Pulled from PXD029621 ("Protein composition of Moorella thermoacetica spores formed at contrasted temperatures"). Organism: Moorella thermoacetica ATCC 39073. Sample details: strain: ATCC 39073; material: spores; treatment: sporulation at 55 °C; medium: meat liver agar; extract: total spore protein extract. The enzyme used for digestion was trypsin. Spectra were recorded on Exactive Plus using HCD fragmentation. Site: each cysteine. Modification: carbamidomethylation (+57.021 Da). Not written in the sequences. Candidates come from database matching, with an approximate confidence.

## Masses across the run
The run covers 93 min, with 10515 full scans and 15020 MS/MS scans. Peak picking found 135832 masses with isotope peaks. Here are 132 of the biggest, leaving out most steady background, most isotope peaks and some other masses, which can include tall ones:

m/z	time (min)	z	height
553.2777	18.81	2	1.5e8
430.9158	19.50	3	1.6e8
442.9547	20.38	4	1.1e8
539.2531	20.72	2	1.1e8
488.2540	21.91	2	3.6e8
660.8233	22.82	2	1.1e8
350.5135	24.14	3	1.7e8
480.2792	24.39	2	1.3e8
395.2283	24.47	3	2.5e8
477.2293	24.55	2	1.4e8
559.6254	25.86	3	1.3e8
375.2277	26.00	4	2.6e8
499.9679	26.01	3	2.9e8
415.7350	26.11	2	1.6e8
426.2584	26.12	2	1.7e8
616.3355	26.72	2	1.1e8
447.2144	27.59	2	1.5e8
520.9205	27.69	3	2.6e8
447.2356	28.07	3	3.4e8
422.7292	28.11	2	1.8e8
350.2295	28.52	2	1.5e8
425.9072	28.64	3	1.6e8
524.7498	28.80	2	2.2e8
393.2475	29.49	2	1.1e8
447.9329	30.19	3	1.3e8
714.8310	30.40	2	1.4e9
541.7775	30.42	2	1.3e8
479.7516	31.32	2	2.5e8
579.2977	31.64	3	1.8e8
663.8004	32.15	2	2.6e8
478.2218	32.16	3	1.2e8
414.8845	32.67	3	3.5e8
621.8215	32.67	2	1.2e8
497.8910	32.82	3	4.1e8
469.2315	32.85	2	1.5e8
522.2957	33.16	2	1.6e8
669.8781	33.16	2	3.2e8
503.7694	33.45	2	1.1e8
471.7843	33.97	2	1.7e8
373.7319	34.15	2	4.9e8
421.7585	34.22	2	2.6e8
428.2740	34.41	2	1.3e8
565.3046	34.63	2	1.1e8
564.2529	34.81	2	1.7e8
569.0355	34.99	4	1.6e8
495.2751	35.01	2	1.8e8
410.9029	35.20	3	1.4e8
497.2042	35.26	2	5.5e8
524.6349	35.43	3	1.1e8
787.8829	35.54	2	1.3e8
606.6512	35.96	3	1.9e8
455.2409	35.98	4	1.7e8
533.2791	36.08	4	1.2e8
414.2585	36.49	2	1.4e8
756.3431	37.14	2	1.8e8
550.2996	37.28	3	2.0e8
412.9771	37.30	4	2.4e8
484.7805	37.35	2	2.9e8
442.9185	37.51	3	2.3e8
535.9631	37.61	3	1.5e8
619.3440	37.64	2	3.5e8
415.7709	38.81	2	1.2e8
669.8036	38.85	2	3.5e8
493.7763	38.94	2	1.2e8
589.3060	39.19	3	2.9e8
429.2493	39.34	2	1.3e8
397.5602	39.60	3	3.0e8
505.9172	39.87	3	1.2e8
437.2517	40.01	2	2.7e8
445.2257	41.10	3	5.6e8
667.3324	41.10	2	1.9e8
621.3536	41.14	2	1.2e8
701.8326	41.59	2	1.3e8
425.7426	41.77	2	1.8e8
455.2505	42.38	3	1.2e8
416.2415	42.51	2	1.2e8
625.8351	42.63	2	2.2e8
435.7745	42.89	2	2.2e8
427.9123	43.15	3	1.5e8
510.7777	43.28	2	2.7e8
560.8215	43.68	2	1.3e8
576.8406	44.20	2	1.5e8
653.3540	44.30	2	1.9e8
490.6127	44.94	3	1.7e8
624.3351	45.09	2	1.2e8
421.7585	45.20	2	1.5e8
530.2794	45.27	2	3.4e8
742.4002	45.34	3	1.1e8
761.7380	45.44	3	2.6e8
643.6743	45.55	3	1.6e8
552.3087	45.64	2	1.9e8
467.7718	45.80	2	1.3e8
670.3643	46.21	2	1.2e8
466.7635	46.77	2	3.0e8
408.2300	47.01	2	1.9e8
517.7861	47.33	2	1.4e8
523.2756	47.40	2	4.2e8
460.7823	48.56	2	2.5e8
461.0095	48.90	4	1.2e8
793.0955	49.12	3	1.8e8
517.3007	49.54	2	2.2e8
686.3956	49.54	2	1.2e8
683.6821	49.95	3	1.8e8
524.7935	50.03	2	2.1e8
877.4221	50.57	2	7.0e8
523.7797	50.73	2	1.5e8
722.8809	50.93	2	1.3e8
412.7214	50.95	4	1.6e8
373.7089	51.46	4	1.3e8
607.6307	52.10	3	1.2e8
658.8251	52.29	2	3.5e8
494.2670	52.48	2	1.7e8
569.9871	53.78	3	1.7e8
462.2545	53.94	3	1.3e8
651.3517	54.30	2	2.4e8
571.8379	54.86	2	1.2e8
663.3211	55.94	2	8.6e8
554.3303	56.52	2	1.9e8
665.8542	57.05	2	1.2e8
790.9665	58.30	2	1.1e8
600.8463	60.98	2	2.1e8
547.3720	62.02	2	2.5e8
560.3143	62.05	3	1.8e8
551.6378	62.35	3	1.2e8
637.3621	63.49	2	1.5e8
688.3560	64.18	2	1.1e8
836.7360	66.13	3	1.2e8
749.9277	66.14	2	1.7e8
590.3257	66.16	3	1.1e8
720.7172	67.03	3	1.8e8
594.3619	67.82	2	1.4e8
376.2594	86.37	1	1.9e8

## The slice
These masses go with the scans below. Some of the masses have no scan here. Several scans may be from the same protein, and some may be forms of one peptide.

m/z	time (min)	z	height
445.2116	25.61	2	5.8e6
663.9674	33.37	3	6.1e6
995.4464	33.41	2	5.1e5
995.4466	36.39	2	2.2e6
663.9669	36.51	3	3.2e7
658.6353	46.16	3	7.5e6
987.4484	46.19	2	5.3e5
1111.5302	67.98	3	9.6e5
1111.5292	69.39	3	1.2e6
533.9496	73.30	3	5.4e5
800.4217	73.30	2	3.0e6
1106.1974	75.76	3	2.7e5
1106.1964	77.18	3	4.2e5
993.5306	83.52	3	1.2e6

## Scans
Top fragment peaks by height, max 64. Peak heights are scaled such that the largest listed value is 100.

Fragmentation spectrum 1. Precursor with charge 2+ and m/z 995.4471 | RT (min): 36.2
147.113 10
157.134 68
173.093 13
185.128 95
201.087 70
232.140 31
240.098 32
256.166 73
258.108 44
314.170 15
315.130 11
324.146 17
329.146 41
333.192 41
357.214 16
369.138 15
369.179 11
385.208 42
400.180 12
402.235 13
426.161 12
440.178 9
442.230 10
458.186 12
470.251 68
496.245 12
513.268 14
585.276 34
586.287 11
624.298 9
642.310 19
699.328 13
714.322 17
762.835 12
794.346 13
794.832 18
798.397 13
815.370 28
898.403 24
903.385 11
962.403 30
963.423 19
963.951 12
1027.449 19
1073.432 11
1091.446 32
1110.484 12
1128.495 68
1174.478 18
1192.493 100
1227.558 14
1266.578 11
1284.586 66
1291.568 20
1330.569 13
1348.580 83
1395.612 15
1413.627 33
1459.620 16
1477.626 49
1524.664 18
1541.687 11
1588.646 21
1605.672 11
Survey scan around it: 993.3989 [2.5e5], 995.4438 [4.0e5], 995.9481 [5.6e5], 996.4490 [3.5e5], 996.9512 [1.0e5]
Call: ALAEQEGVTEM[Oxidation]TEDHWK (prob. 0.99)
From: DsrC-like protein (Moth_1632, Q2RI05)
Annotated peaks:
y1: 147.113
a2: 157.134
int AE-CO: 173.093
b2: 185.128
int AE: 201.087
int EQ-H2O: 240.098
b3: 256.166
int EQ: 258.108
int LAE: 314.170
int QEG: 315.130
int HW: 324.146
int AEQ: 329.146
y2: 333.192
a4: 357.214
b4: 385.208
int LAEQ: 442.230
int AEQE: 458.186
y3: 470.251
b5-NH3: 496.245
b5: 513.268
y4: 585.276
b6-H2O: 624.298
b6: 642.310
b7: 699.328
y5: 714.322
y13-H2O²⁺: 794.346
y13-NH3²⁺: 794.832
b8: 798.397
y6: 815.370
y7-CH4SO: 898.403
y15²⁺: 903.385
y7: 962.403
y8-CH4SO: 1027.449
y8-H2O: 1073.432
y8: 1091.446
y9-CH4SO: 1128.495
y9-H2O: 1174.478
y9: 1192.493
y10-CH4SO: 1227.558
y11-CH4SO: 1284.586
y10: 1291.568
y11-H2O: 1330.569
y11: 1348.580
y12-CH4SO: 1413.627
y12-H2O: 1459.620
y12: 1477.626
y13-CH4SO: 1541.687
y13-NH3: 1588.646
y13: 1605.672

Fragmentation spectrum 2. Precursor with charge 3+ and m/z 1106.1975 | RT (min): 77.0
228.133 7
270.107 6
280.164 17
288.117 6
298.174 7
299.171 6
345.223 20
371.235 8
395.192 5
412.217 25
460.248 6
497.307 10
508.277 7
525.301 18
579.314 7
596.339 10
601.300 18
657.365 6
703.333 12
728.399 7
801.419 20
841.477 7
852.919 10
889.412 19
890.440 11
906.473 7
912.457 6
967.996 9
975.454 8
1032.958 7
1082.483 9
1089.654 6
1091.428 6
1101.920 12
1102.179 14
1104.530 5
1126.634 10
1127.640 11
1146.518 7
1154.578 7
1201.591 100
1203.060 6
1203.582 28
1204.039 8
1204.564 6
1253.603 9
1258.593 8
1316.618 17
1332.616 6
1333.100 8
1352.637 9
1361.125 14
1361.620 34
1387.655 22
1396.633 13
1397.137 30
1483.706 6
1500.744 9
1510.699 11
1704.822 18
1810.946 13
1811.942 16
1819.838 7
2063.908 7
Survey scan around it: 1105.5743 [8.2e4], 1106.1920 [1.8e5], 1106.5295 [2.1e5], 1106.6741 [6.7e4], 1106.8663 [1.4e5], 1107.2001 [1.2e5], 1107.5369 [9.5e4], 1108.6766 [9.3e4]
Call: PTVNLAGMQLEVDEDGFIADPSKWNEDVAR (prob. 0.99)
From: DsrC-like protein (Moth_1632, Q2RI05)
Annotated peaks:
int NL: 228.133
b3-H2O: 280.164
b3: 298.174
int NLA: 299.171
y3: 345.223
b4-NH3: 395.192
b4: 412.217
y4: 460.248
a5: 497.307
b5-NH3: 508.277
b5: 525.301
b6-NH3: 579.314
b6: 596.339
y10²⁺: 601.300
y6: 703.333
y15²⁺: 852.919
y7: 889.412
b9: 912.457
y9: 1104.530
y20²⁺: 1146.518
b11: 1154.578
y10: 1201.591
y21²⁺: 1203.060
y11: 1316.618
y23²⁺: 1332.616
y24²⁺: 1361.125
y24²⁺+i: 1361.620
y12: 1387.655
y25²⁺: 1396.633
y25²⁺+i: 1397.137
y13-NH3: 1483.706
y13: 1500.744
y15: 1704.822
y16: 1819.838
y18: 2063.908

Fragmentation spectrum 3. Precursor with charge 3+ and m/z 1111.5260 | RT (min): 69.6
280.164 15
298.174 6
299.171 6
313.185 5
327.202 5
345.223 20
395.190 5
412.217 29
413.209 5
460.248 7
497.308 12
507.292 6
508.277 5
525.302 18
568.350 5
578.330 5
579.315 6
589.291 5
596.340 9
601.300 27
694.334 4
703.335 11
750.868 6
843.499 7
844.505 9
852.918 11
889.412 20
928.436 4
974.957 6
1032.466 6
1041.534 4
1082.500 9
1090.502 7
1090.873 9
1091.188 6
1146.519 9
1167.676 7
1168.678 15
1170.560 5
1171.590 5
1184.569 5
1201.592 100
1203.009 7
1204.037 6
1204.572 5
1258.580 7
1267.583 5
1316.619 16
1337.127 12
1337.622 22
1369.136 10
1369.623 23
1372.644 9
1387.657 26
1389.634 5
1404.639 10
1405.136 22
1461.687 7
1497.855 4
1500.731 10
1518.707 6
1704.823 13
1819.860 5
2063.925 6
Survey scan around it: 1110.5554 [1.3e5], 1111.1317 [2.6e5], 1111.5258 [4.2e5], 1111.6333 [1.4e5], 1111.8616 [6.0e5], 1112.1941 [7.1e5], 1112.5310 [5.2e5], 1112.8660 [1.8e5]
Compared with scan 2, this peptide measures about 15.99 Da heavier. Recurring here: scan 2's y11, y12, y13, y15, y15²⁺, y16, y18 and y20²⁺. Shifted by that mass, divided by the ion's charge: that scan's y25²⁺ to 1404.639.
Call: PTVNLAGM[Oxidation]QLEVDEDGFIADPSKWNEDVAR (prob. 0.99)
From: DsrC-like protein (Moth_1632, Q2RI05)
Annotated peaks:
b3-H2O: 280.164
b3: 298.174
int NLA: 299.171
int PSK: 313.185
int VNL: 327.202
y3: 345.223
b4-NH3: 395.190
b4: 412.217
y4: 460.248
a5: 497.308
b5-H2O: 507.292
b5-NH3: 508.277
b5: 525.302
b6-H2O: 578.330
b6-NH3: 579.315
y5: 589.291
b6: 596.340
y10²⁺: 601.300
y12²⁺: 694.334
y6: 703.335
y13²⁺: 750.868
y15²⁺: 852.918
y7: 889.412
y17²⁺: 974.957
y18²⁺: 1032.466
b10: 1041.534
y20²⁺: 1146.519
y10-NH3: 1184.569
y10: 1201.592
y22-NH3²⁺: 1258.580
y11: 1316.619
b25²⁺: 1372.644
y12: 1387.657
y25²⁺: 1404.639
y25²⁺+i: 1405.136
y13: 1500.731
y15: 1704.823
y16: 1819.860
y18: 2063.925

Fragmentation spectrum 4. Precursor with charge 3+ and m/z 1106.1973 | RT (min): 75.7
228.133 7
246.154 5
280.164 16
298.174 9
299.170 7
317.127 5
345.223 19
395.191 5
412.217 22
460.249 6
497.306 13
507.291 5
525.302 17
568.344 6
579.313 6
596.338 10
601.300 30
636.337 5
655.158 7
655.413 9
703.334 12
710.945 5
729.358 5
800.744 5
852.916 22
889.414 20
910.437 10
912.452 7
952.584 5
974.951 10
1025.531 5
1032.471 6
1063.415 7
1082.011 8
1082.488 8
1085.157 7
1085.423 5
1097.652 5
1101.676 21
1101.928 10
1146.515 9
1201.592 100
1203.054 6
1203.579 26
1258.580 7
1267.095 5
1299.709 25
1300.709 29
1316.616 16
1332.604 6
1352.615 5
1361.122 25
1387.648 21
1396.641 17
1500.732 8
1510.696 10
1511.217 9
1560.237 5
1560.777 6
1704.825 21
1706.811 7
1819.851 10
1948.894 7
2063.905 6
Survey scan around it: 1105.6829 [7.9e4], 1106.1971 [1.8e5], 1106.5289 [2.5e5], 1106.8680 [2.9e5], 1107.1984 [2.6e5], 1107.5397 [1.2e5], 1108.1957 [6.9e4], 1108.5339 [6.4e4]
Same precursor as scan 2. Recurring here: scan 2's y15²⁺, y16, y18, y20²⁺, y21²⁺, y23²⁺, y24²⁺ and y25²⁺.
Call: PTVNLAGMQLEVDEDGFIADPSKWNEDVAR (prob. 0.99)
From: DsrC-like protein (Moth_1632, Q2RI05)
Annotated peaks:
int NL: 228.133
y2: 246.154
b3-H2O: 280.164
b3: 298.174
int NLA: 299.170
int GMQ: 317.127
y3: 345.223
b4-NH3: 395.191
b4: 412.217
y4: 460.249
a5: 497.306
b5-H2O: 507.291
b5: 525.302
a6: 568.344
b6-NH3: 579.313
b6: 596.338
y10²⁺: 601.300
b7-NH3: 636.337
y6: 703.334
y15²⁺: 852.916
y7: 889.414
y16²⁺: 910.437
b9: 912.452
y17²⁺: 974.951
b10: 1025.531
y18²⁺: 1032.471
y19²⁺: 1082.011
y20²⁺: 1146.515
y10: 1201.592
y21²⁺: 1203.054
y22-NH3²⁺: 1258.580
y22²⁺: 1267.095
y11: 1316.616
y23²⁺: 1332.604
y24-NH3²⁺: 1352.615
y24²⁺: 1361.122
y12: 1387.648
y25²⁺: 1396.641
y13: 1500.732
y15: 1704.825
y16: 1819.851
y17: 1948.894
y18: 2063.905

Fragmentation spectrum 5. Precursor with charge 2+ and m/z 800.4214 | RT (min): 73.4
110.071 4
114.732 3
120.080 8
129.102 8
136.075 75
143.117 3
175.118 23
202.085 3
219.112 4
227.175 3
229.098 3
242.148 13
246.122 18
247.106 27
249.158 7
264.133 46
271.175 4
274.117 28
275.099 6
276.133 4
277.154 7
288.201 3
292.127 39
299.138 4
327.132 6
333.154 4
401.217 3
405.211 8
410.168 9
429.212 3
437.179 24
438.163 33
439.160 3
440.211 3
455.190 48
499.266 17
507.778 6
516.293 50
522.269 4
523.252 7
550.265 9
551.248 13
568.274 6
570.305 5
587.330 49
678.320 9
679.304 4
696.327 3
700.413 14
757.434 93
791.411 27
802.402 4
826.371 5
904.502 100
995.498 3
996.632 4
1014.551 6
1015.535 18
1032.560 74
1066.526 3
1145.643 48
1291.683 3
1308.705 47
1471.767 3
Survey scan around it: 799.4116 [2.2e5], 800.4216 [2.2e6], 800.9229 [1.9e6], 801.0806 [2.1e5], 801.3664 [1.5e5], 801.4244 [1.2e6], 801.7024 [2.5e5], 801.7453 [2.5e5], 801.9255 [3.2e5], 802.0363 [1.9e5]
Call: QYYLQFGIAPMIR (prob. 0.99)
From: DsrC-like protein (Moth_1632, Q2RI05)
Annotated peaks:
imm(F): 120.080
imm(Y): 136.075
y1: 175.118
int PM: 229.098
int LQ: 242.148
int YL-CO: 249.158
a2: 264.133
y2-NH3: 271.175
b2-H2O: 274.117
b2-NH3: 275.099
int QF: 276.133
int YL: 277.154
y2: 288.201
b2: 292.127
int YY-CO: 299.138
int YY: 327.132
int QFG: 333.154
int YLQ: 405.211
b3-H2O: 437.179
b3-NH3: 438.163
b3: 455.190
y4-NH3: 499.266
y4: 516.293
b4-H2O: 550.265
b4-NH3: 551.248
b4: 568.274
y5-NH3: 570.305
y5: 587.330
b5-H2O: 678.320
b5-NH3: 679.304
b5: 696.327
y6: 700.413
y7: 757.434
precursor-H2O²⁺: 791.411
b6-NH3: 826.371
y8: 904.502
b8-H2O: 995.498
y9-NH3: 1015.535
y9: 1032.560
b9-H2O: 1066.526
y10: 1145.643
y11-NH3: 1291.683
y11: 1308.705
y12: 1471.767

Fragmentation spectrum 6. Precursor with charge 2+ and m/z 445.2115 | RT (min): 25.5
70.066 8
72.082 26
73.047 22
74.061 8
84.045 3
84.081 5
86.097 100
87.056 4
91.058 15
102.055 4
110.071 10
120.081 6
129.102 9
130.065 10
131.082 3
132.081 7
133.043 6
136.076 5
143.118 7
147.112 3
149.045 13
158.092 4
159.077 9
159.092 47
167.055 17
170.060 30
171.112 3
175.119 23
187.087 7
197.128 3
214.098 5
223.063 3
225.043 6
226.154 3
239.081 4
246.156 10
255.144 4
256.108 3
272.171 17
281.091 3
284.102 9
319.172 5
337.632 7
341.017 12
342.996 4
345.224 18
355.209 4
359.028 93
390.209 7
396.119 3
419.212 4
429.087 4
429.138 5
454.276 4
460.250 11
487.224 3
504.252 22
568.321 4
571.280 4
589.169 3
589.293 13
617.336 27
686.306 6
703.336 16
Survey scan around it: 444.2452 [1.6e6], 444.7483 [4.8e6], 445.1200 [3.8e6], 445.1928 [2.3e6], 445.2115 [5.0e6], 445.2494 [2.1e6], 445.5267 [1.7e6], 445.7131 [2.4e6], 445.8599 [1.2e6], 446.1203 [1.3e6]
Compared with scan 4, the neutral mass is about 2427.16 Da lighter. Recurring here: scan 4's y2, y3, y4 and y6.
Call: WNEDVAR (prob. 0.99)
From: DsrC-like protein (Moth_1632, Q2RI05)
Annotated peaks:
imm(V): 72.082
imm(E-H2O): 84.045
imm(N): 87.056
imm(E): 102.055
y1-NH3: 158.092
imm(W): 159.092
y1: 175.119
y2: 246.156
b2-NH3: 284.102
y3: 345.224
y4: 460.250
y5-H2O: 571.280
y5: 589.293
y6-NH3: 686.306
y6: 703.336
Apparently also in the isolation window: TGILNASGR [z=2] - b2 159.077, y3 319.172, y4 390.209, y5 504.252, y6 617.336

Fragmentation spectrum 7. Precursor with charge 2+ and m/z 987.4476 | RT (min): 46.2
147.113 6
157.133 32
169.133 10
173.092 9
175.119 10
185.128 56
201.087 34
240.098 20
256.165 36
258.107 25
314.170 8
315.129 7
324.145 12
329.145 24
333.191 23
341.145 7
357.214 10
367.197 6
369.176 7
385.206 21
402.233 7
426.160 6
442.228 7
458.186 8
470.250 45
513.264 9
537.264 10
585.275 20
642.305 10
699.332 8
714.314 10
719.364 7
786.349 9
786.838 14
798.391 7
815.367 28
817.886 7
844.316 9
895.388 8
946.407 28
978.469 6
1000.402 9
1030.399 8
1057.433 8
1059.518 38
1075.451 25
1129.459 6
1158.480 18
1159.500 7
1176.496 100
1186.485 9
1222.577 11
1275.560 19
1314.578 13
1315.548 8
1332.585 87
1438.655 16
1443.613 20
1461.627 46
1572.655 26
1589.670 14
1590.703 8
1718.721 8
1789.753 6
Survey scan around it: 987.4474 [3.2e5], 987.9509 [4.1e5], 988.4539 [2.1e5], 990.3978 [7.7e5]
Relative to scan 1, this peptide measures about 16.00 Da lighter. Shared peaks include that scan's b7, b8, y1, y2, y3, y4, y5 and y6. Moved by the same mass: that scan's y7 to 946.407, y8 to 1075.451, y9 to 1176.496, y10 to 1275.560, y11 to 1332.585.
Call: ALAEQEGVTEMTEDHWK (prob. 0.99)
From: DsrC-like protein (Moth_1632, Q2RI05)
Annotated peaks:
y1: 147.113
a2: 157.133
int AE-CO: 173.092
b2: 185.128
int AE: 201.087
int EQ-H2O: 240.098
b3: 256.165
int EQ: 258.107
int LAE: 314.170
int QEG: 315.129
int HW: 324.145
int AEQ: 329.145
y2: 333.191
a4: 357.214
b4-H2O: 367.197
b4: 385.206
int LAEQ: 442.228
int AEQE: 458.186
y3: 470.250
b5: 513.264
y4: 585.275
b6: 642.305
b7: 699.332
y5: 714.314
y13-H2O²⁺: 786.349
y13-NH3²⁺: 786.838
b8: 798.391
y6: 815.367
y15²⁺: 895.388
y7: 946.407
y8-H2O: 1057.433
y8: 1075.451
y9-H2O: 1158.480
y9: 1176.496
y10: 1275.560
y11-H2O: 1314.578
y11-NH3: 1315.548
y11: 1332.585
y12-H2O: 1443.613
y12: 1461.627
y13-NH3: 1572.655
y13: 1589.670
y14: 1718.721
y15: 1789.753

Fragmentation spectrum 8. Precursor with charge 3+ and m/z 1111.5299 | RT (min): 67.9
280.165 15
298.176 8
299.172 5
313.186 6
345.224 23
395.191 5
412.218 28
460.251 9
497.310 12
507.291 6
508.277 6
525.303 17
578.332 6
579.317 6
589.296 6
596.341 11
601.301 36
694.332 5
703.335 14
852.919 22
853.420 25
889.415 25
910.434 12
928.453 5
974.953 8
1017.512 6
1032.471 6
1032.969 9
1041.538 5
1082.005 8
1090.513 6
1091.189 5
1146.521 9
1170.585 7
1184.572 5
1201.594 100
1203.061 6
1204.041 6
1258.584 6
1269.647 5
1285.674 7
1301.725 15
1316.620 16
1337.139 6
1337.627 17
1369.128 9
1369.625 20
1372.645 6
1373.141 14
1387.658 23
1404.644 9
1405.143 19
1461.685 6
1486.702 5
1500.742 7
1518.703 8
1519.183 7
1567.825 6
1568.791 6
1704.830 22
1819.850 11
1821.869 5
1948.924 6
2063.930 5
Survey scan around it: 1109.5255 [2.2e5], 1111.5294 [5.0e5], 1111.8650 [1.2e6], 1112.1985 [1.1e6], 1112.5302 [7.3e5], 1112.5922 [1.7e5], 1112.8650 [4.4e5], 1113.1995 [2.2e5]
Same precursor as scan 3, but 2 min earlier. The peaks in common include scan 3's y15, y15²⁺, y16, y17²⁺, y18, y18²⁺, y20²⁺ and y25²⁺.
Call: PTVNLAGM[Oxidation]QLEVDEDGFIADPSKWNEDVAR (prob. 0.99)
From: DsrC-like protein (Moth_1632, Q2RI05)
Annotated peaks:
b3-H2O: 280.165
b3: 298.176
int NLA: 299.172
int PSK: 313.186
y3: 345.224
b4-NH3: 395.191
b4: 412.218
y4: 460.251
a5: 497.310
b5-H2O: 507.291
b5-NH3: 508.277
b5: 525.303
b6-H2O: 578.332
b6-NH3: 579.317
y5: 589.296
b6: 596.341
y10²⁺: 601.301
y12²⁺: 694.332
y6: 703.335
y15²⁺: 852.919
y15²⁺+i: 853.420
y7: 889.415
y16²⁺: 910.434
b9: 928.453
y17²⁺: 974.953
y8: 1017.512
y18²⁺: 1032.471
y18²⁺+i: 1032.969
b10: 1041.538
y19²⁺: 1082.005
y20²⁺: 1146.521
b11: 1170.585
y10-NH3: 1184.572
y10: 1201.594
y21²⁺: 1203.061
y22-NH3²⁺: 1258.584
b12: 1269.647
y11: 1316.620
y24²⁺: 1369.128
y24²⁺+i: 1369.625
b25²⁺: 1372.645
b25²⁺+i: 1373.141
y12: 1387.658
y25²⁺: 1404.644
y25²⁺+i: 1405.143
y13: 1500.742
y15: 1704.830
y16: 1819.850
y18: 2063.930

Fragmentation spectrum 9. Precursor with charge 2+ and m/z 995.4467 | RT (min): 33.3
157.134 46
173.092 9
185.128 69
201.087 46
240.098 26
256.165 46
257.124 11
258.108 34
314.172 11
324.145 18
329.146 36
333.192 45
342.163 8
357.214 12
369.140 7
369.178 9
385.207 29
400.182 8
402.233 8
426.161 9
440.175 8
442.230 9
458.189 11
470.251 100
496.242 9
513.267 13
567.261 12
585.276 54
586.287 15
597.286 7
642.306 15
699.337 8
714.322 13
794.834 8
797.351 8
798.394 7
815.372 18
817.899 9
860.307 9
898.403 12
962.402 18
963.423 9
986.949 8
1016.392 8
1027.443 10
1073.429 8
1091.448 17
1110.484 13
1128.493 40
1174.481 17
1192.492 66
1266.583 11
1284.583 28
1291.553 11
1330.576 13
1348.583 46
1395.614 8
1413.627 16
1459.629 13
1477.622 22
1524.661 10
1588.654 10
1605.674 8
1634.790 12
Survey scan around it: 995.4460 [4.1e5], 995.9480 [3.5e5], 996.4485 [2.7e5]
Same precursor as scan 1, but 3 min earlier. The peaks in common include scan 1's y6, y7, y8, y9, y10, y11, y12 and y13.
Call: ALAEQEGVTEM[Oxidation]TEDHWK (prob. 0.99)
From: DsrC-like protein (Moth_1632, Q2RI05)
Annotated peaks:
a2: 157.134
int AE-CO: 173.092
b2: 185.128
int AE: 201.087
int EQ-H2O: 240.098
b3: 256.165
int EQ: 258.108
int LAE: 314.172
int HW: 324.145
int AEQ: 329.146
y2: 333.192
a4: 357.214
b4: 385.207
int LAEQ: 442.230
int AEQE: 458.189
y3: 470.251
b5-NH3: 496.242
b5: 513.267
y4-H2O: 567.261
y4: 585.276
b6: 642.306
b7: 699.337
y5: 714.322
y13-NH3²⁺: 794.834
y6-H2O: 797.351
b8: 798.394
y6: 815.372
y7-CH4SO: 898.403
y7: 962.402
y8-CH4SO: 1027.443
y8-H2O: 1073.429
y8: 1091.448
y9-CH4SO: 1128.493
y9-H2O: 1174.481
y9: 1192.492
y11-CH4SO: 1284.583
y10: 1291.553
y11-H2O: 1330.576
y11: 1348.583
y12-CH4SO: 1413.627
y12-H2O: 1459.629
y12: 1477.622
y13-NH3: 1588.654
y13: 1605.674

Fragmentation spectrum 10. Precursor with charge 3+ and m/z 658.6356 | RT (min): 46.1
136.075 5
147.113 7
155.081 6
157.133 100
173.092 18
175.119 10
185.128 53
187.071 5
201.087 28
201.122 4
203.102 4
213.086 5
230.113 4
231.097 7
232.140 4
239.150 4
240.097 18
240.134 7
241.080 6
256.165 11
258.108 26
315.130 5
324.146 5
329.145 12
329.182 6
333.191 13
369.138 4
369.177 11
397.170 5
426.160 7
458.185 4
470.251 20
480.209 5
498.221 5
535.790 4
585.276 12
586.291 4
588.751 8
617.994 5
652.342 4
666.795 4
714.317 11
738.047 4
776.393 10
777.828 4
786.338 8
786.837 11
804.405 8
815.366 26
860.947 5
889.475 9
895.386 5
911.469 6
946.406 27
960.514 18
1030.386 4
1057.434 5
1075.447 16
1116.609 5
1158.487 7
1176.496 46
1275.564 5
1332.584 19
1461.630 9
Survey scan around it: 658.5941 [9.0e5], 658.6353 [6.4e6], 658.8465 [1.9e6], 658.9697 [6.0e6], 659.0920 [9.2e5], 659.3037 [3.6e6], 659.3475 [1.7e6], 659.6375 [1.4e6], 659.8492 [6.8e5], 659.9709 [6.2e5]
Same neutral mass as scan 7, at another charge and at about the same time. The peaks in common include scan 7's y6, y7, y8, y9, y10, y11, y12 and y15²⁺.
Call: ALAEQEGVTEMTEDHWK (prob. 0.99)
From: DsrC-like protein (Moth_1632, Q2RI05)
Annotated peaks:
y1: 147.113
a2: 157.133
b2: 185.128
int EG: 187.071
int VT: 201.122
int TE-CO: 203.102
int TE-H2O: 213.086
int TE: 231.097
b3: 256.165
int QEG: 315.130
int HW: 324.146
int AEQ: 329.145
y2: 333.191
int AEQE: 458.185
y3: 470.251
y4: 585.276
y9²⁺: 588.751
y11²⁺: 666.795
y5: 714.317
y13-H2O²⁺: 786.338
y13-NH3²⁺: 786.837
y6: 815.366
y15²⁺: 895.386
y7: 946.406
y8-H2O: 1057.434
y8: 1075.447
y9-H2O: 1158.487
y9: 1176.496
y10: 1275.564
y11: 1332.584
y12: 1461.630
Apparently also in the isolation window: AEGVAICVEQIK [z=2] - b2 201.087, b3 258.108, y6 776.393, y7 889.475, y8 960.514, y10 1116.609

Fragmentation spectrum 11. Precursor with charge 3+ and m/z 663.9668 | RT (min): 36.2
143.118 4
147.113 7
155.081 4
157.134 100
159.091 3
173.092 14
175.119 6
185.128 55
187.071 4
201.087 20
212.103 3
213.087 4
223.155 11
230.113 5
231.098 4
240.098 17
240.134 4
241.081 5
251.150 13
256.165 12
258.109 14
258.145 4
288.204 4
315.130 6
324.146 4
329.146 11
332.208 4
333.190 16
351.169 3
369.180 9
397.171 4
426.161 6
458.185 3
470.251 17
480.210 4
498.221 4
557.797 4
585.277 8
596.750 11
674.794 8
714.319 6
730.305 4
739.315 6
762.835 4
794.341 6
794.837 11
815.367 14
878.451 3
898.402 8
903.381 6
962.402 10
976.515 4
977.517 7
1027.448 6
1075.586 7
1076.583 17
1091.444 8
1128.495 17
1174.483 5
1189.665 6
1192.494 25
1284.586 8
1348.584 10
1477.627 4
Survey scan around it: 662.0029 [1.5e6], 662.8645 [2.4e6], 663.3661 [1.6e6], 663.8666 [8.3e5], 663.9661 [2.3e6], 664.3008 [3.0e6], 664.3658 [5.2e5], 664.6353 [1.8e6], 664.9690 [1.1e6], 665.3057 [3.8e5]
Same neutral mass as scan 9, in a different charge state, but 3 min later. Shared peaks include scan 9's y4, y5, y6, y7, y8, y9, y11 and y12.
Call: ALAEQEGVTEM[Oxidation]TEDHWK (prob. 0.99)
From: DsrC-like protein (Moth_1632, Q2RI05)
Annotated peaks:
y1: 147.113
a2: 157.134
imm(W): 159.091
int AE-CO: 173.092
b2: 185.128
int EG: 187.071
int AE: 201.087
int TE-H2O: 213.087
int EQ-CO: 230.113
int TE: 231.098
int EQ-H2O: 240.098
int GVT-H2O: 240.134
b3: 256.165
int EQ: 258.109
int GVT: 258.145
int QEG: 315.130
int HW: 324.146
int AEQ: 329.146
y2: 333.190
int AEQE: 458.185
y3: 470.251
y4: 585.277
y9²⁺: 596.750
y11²⁺: 674.794
y5: 714.319
y12-H2O²⁺: 730.305
y12²⁺: 739.315
y13-H2O²⁺: 794.341
y13-NH3²⁺: 794.837
y6: 815.367
y7-CH4SO: 898.402
y15²⁺: 903.381
y7: 962.402
y8-CH4SO: 1027.448
y8: 1091.444
y9-CH4SO: 1128.495
y9-H2O: 1174.483
y9: 1192.494
y11-CH4SO: 1284.586
y11: 1348.584
y12: 1477.627

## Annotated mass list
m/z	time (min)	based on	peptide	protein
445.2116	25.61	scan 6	WNEDVAR	DsrC-like protein (Q2RI05)
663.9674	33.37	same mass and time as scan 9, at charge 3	ALAEQEGVTEM[Oxidation]TEDHWK	DsrC-like protein (Q2RI05)
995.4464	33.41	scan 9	ALAEQEGVTEM[Oxidation]TEDHWK	DsrC-like protein (Q2RI05)
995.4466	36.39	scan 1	ALAEQEGVTEM[Oxidation]TEDHWK	DsrC-like protein (Q2RI05)
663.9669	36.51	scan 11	ALAEQEGVTEM[Oxidation]TEDHWK	DsrC-like protein (Q2RI05)
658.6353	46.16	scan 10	ALAEQEGVTEMTEDHWK	DsrC-like protein (Q2RI05)
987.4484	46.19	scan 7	ALAEQEGVTEMTEDHWK	DsrC-like protein (Q2RI05)
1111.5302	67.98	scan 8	PTVNLAGM[Oxidation]QLEVDEDGFIADPSKWNEDVAR	DsrC-like protein (Q2RI05)
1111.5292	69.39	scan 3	PTVNLAGM[Oxidation]QLEVDEDGFIADPSKWNEDVAR	DsrC-like protein (Q2RI05)
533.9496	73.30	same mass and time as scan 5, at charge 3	QYYLQFGIAPMIR	DsrC-like protein (Q2RI05)
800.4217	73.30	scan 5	QYYLQFGIAPMIR	DsrC-like protein (Q2RI05)
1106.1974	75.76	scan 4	PTVNLAGMQLEVDEDGFIADPSKWNEDVAR	DsrC-like protein (Q2RI05)
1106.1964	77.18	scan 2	PTVNLAGMQLEVDEDGFIADPSKWNEDVAR	DsrC-like protein (Q2RI05)
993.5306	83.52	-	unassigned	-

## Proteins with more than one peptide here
- Scans 1, 2, 3, 4, 5, 6, 7, 8, 9, 10 and 11: 4 peptides of DsrC-like protein (Moth_1632, Q2RI05). These scans cover residues 2-48 and 55-67 of its 105 residues.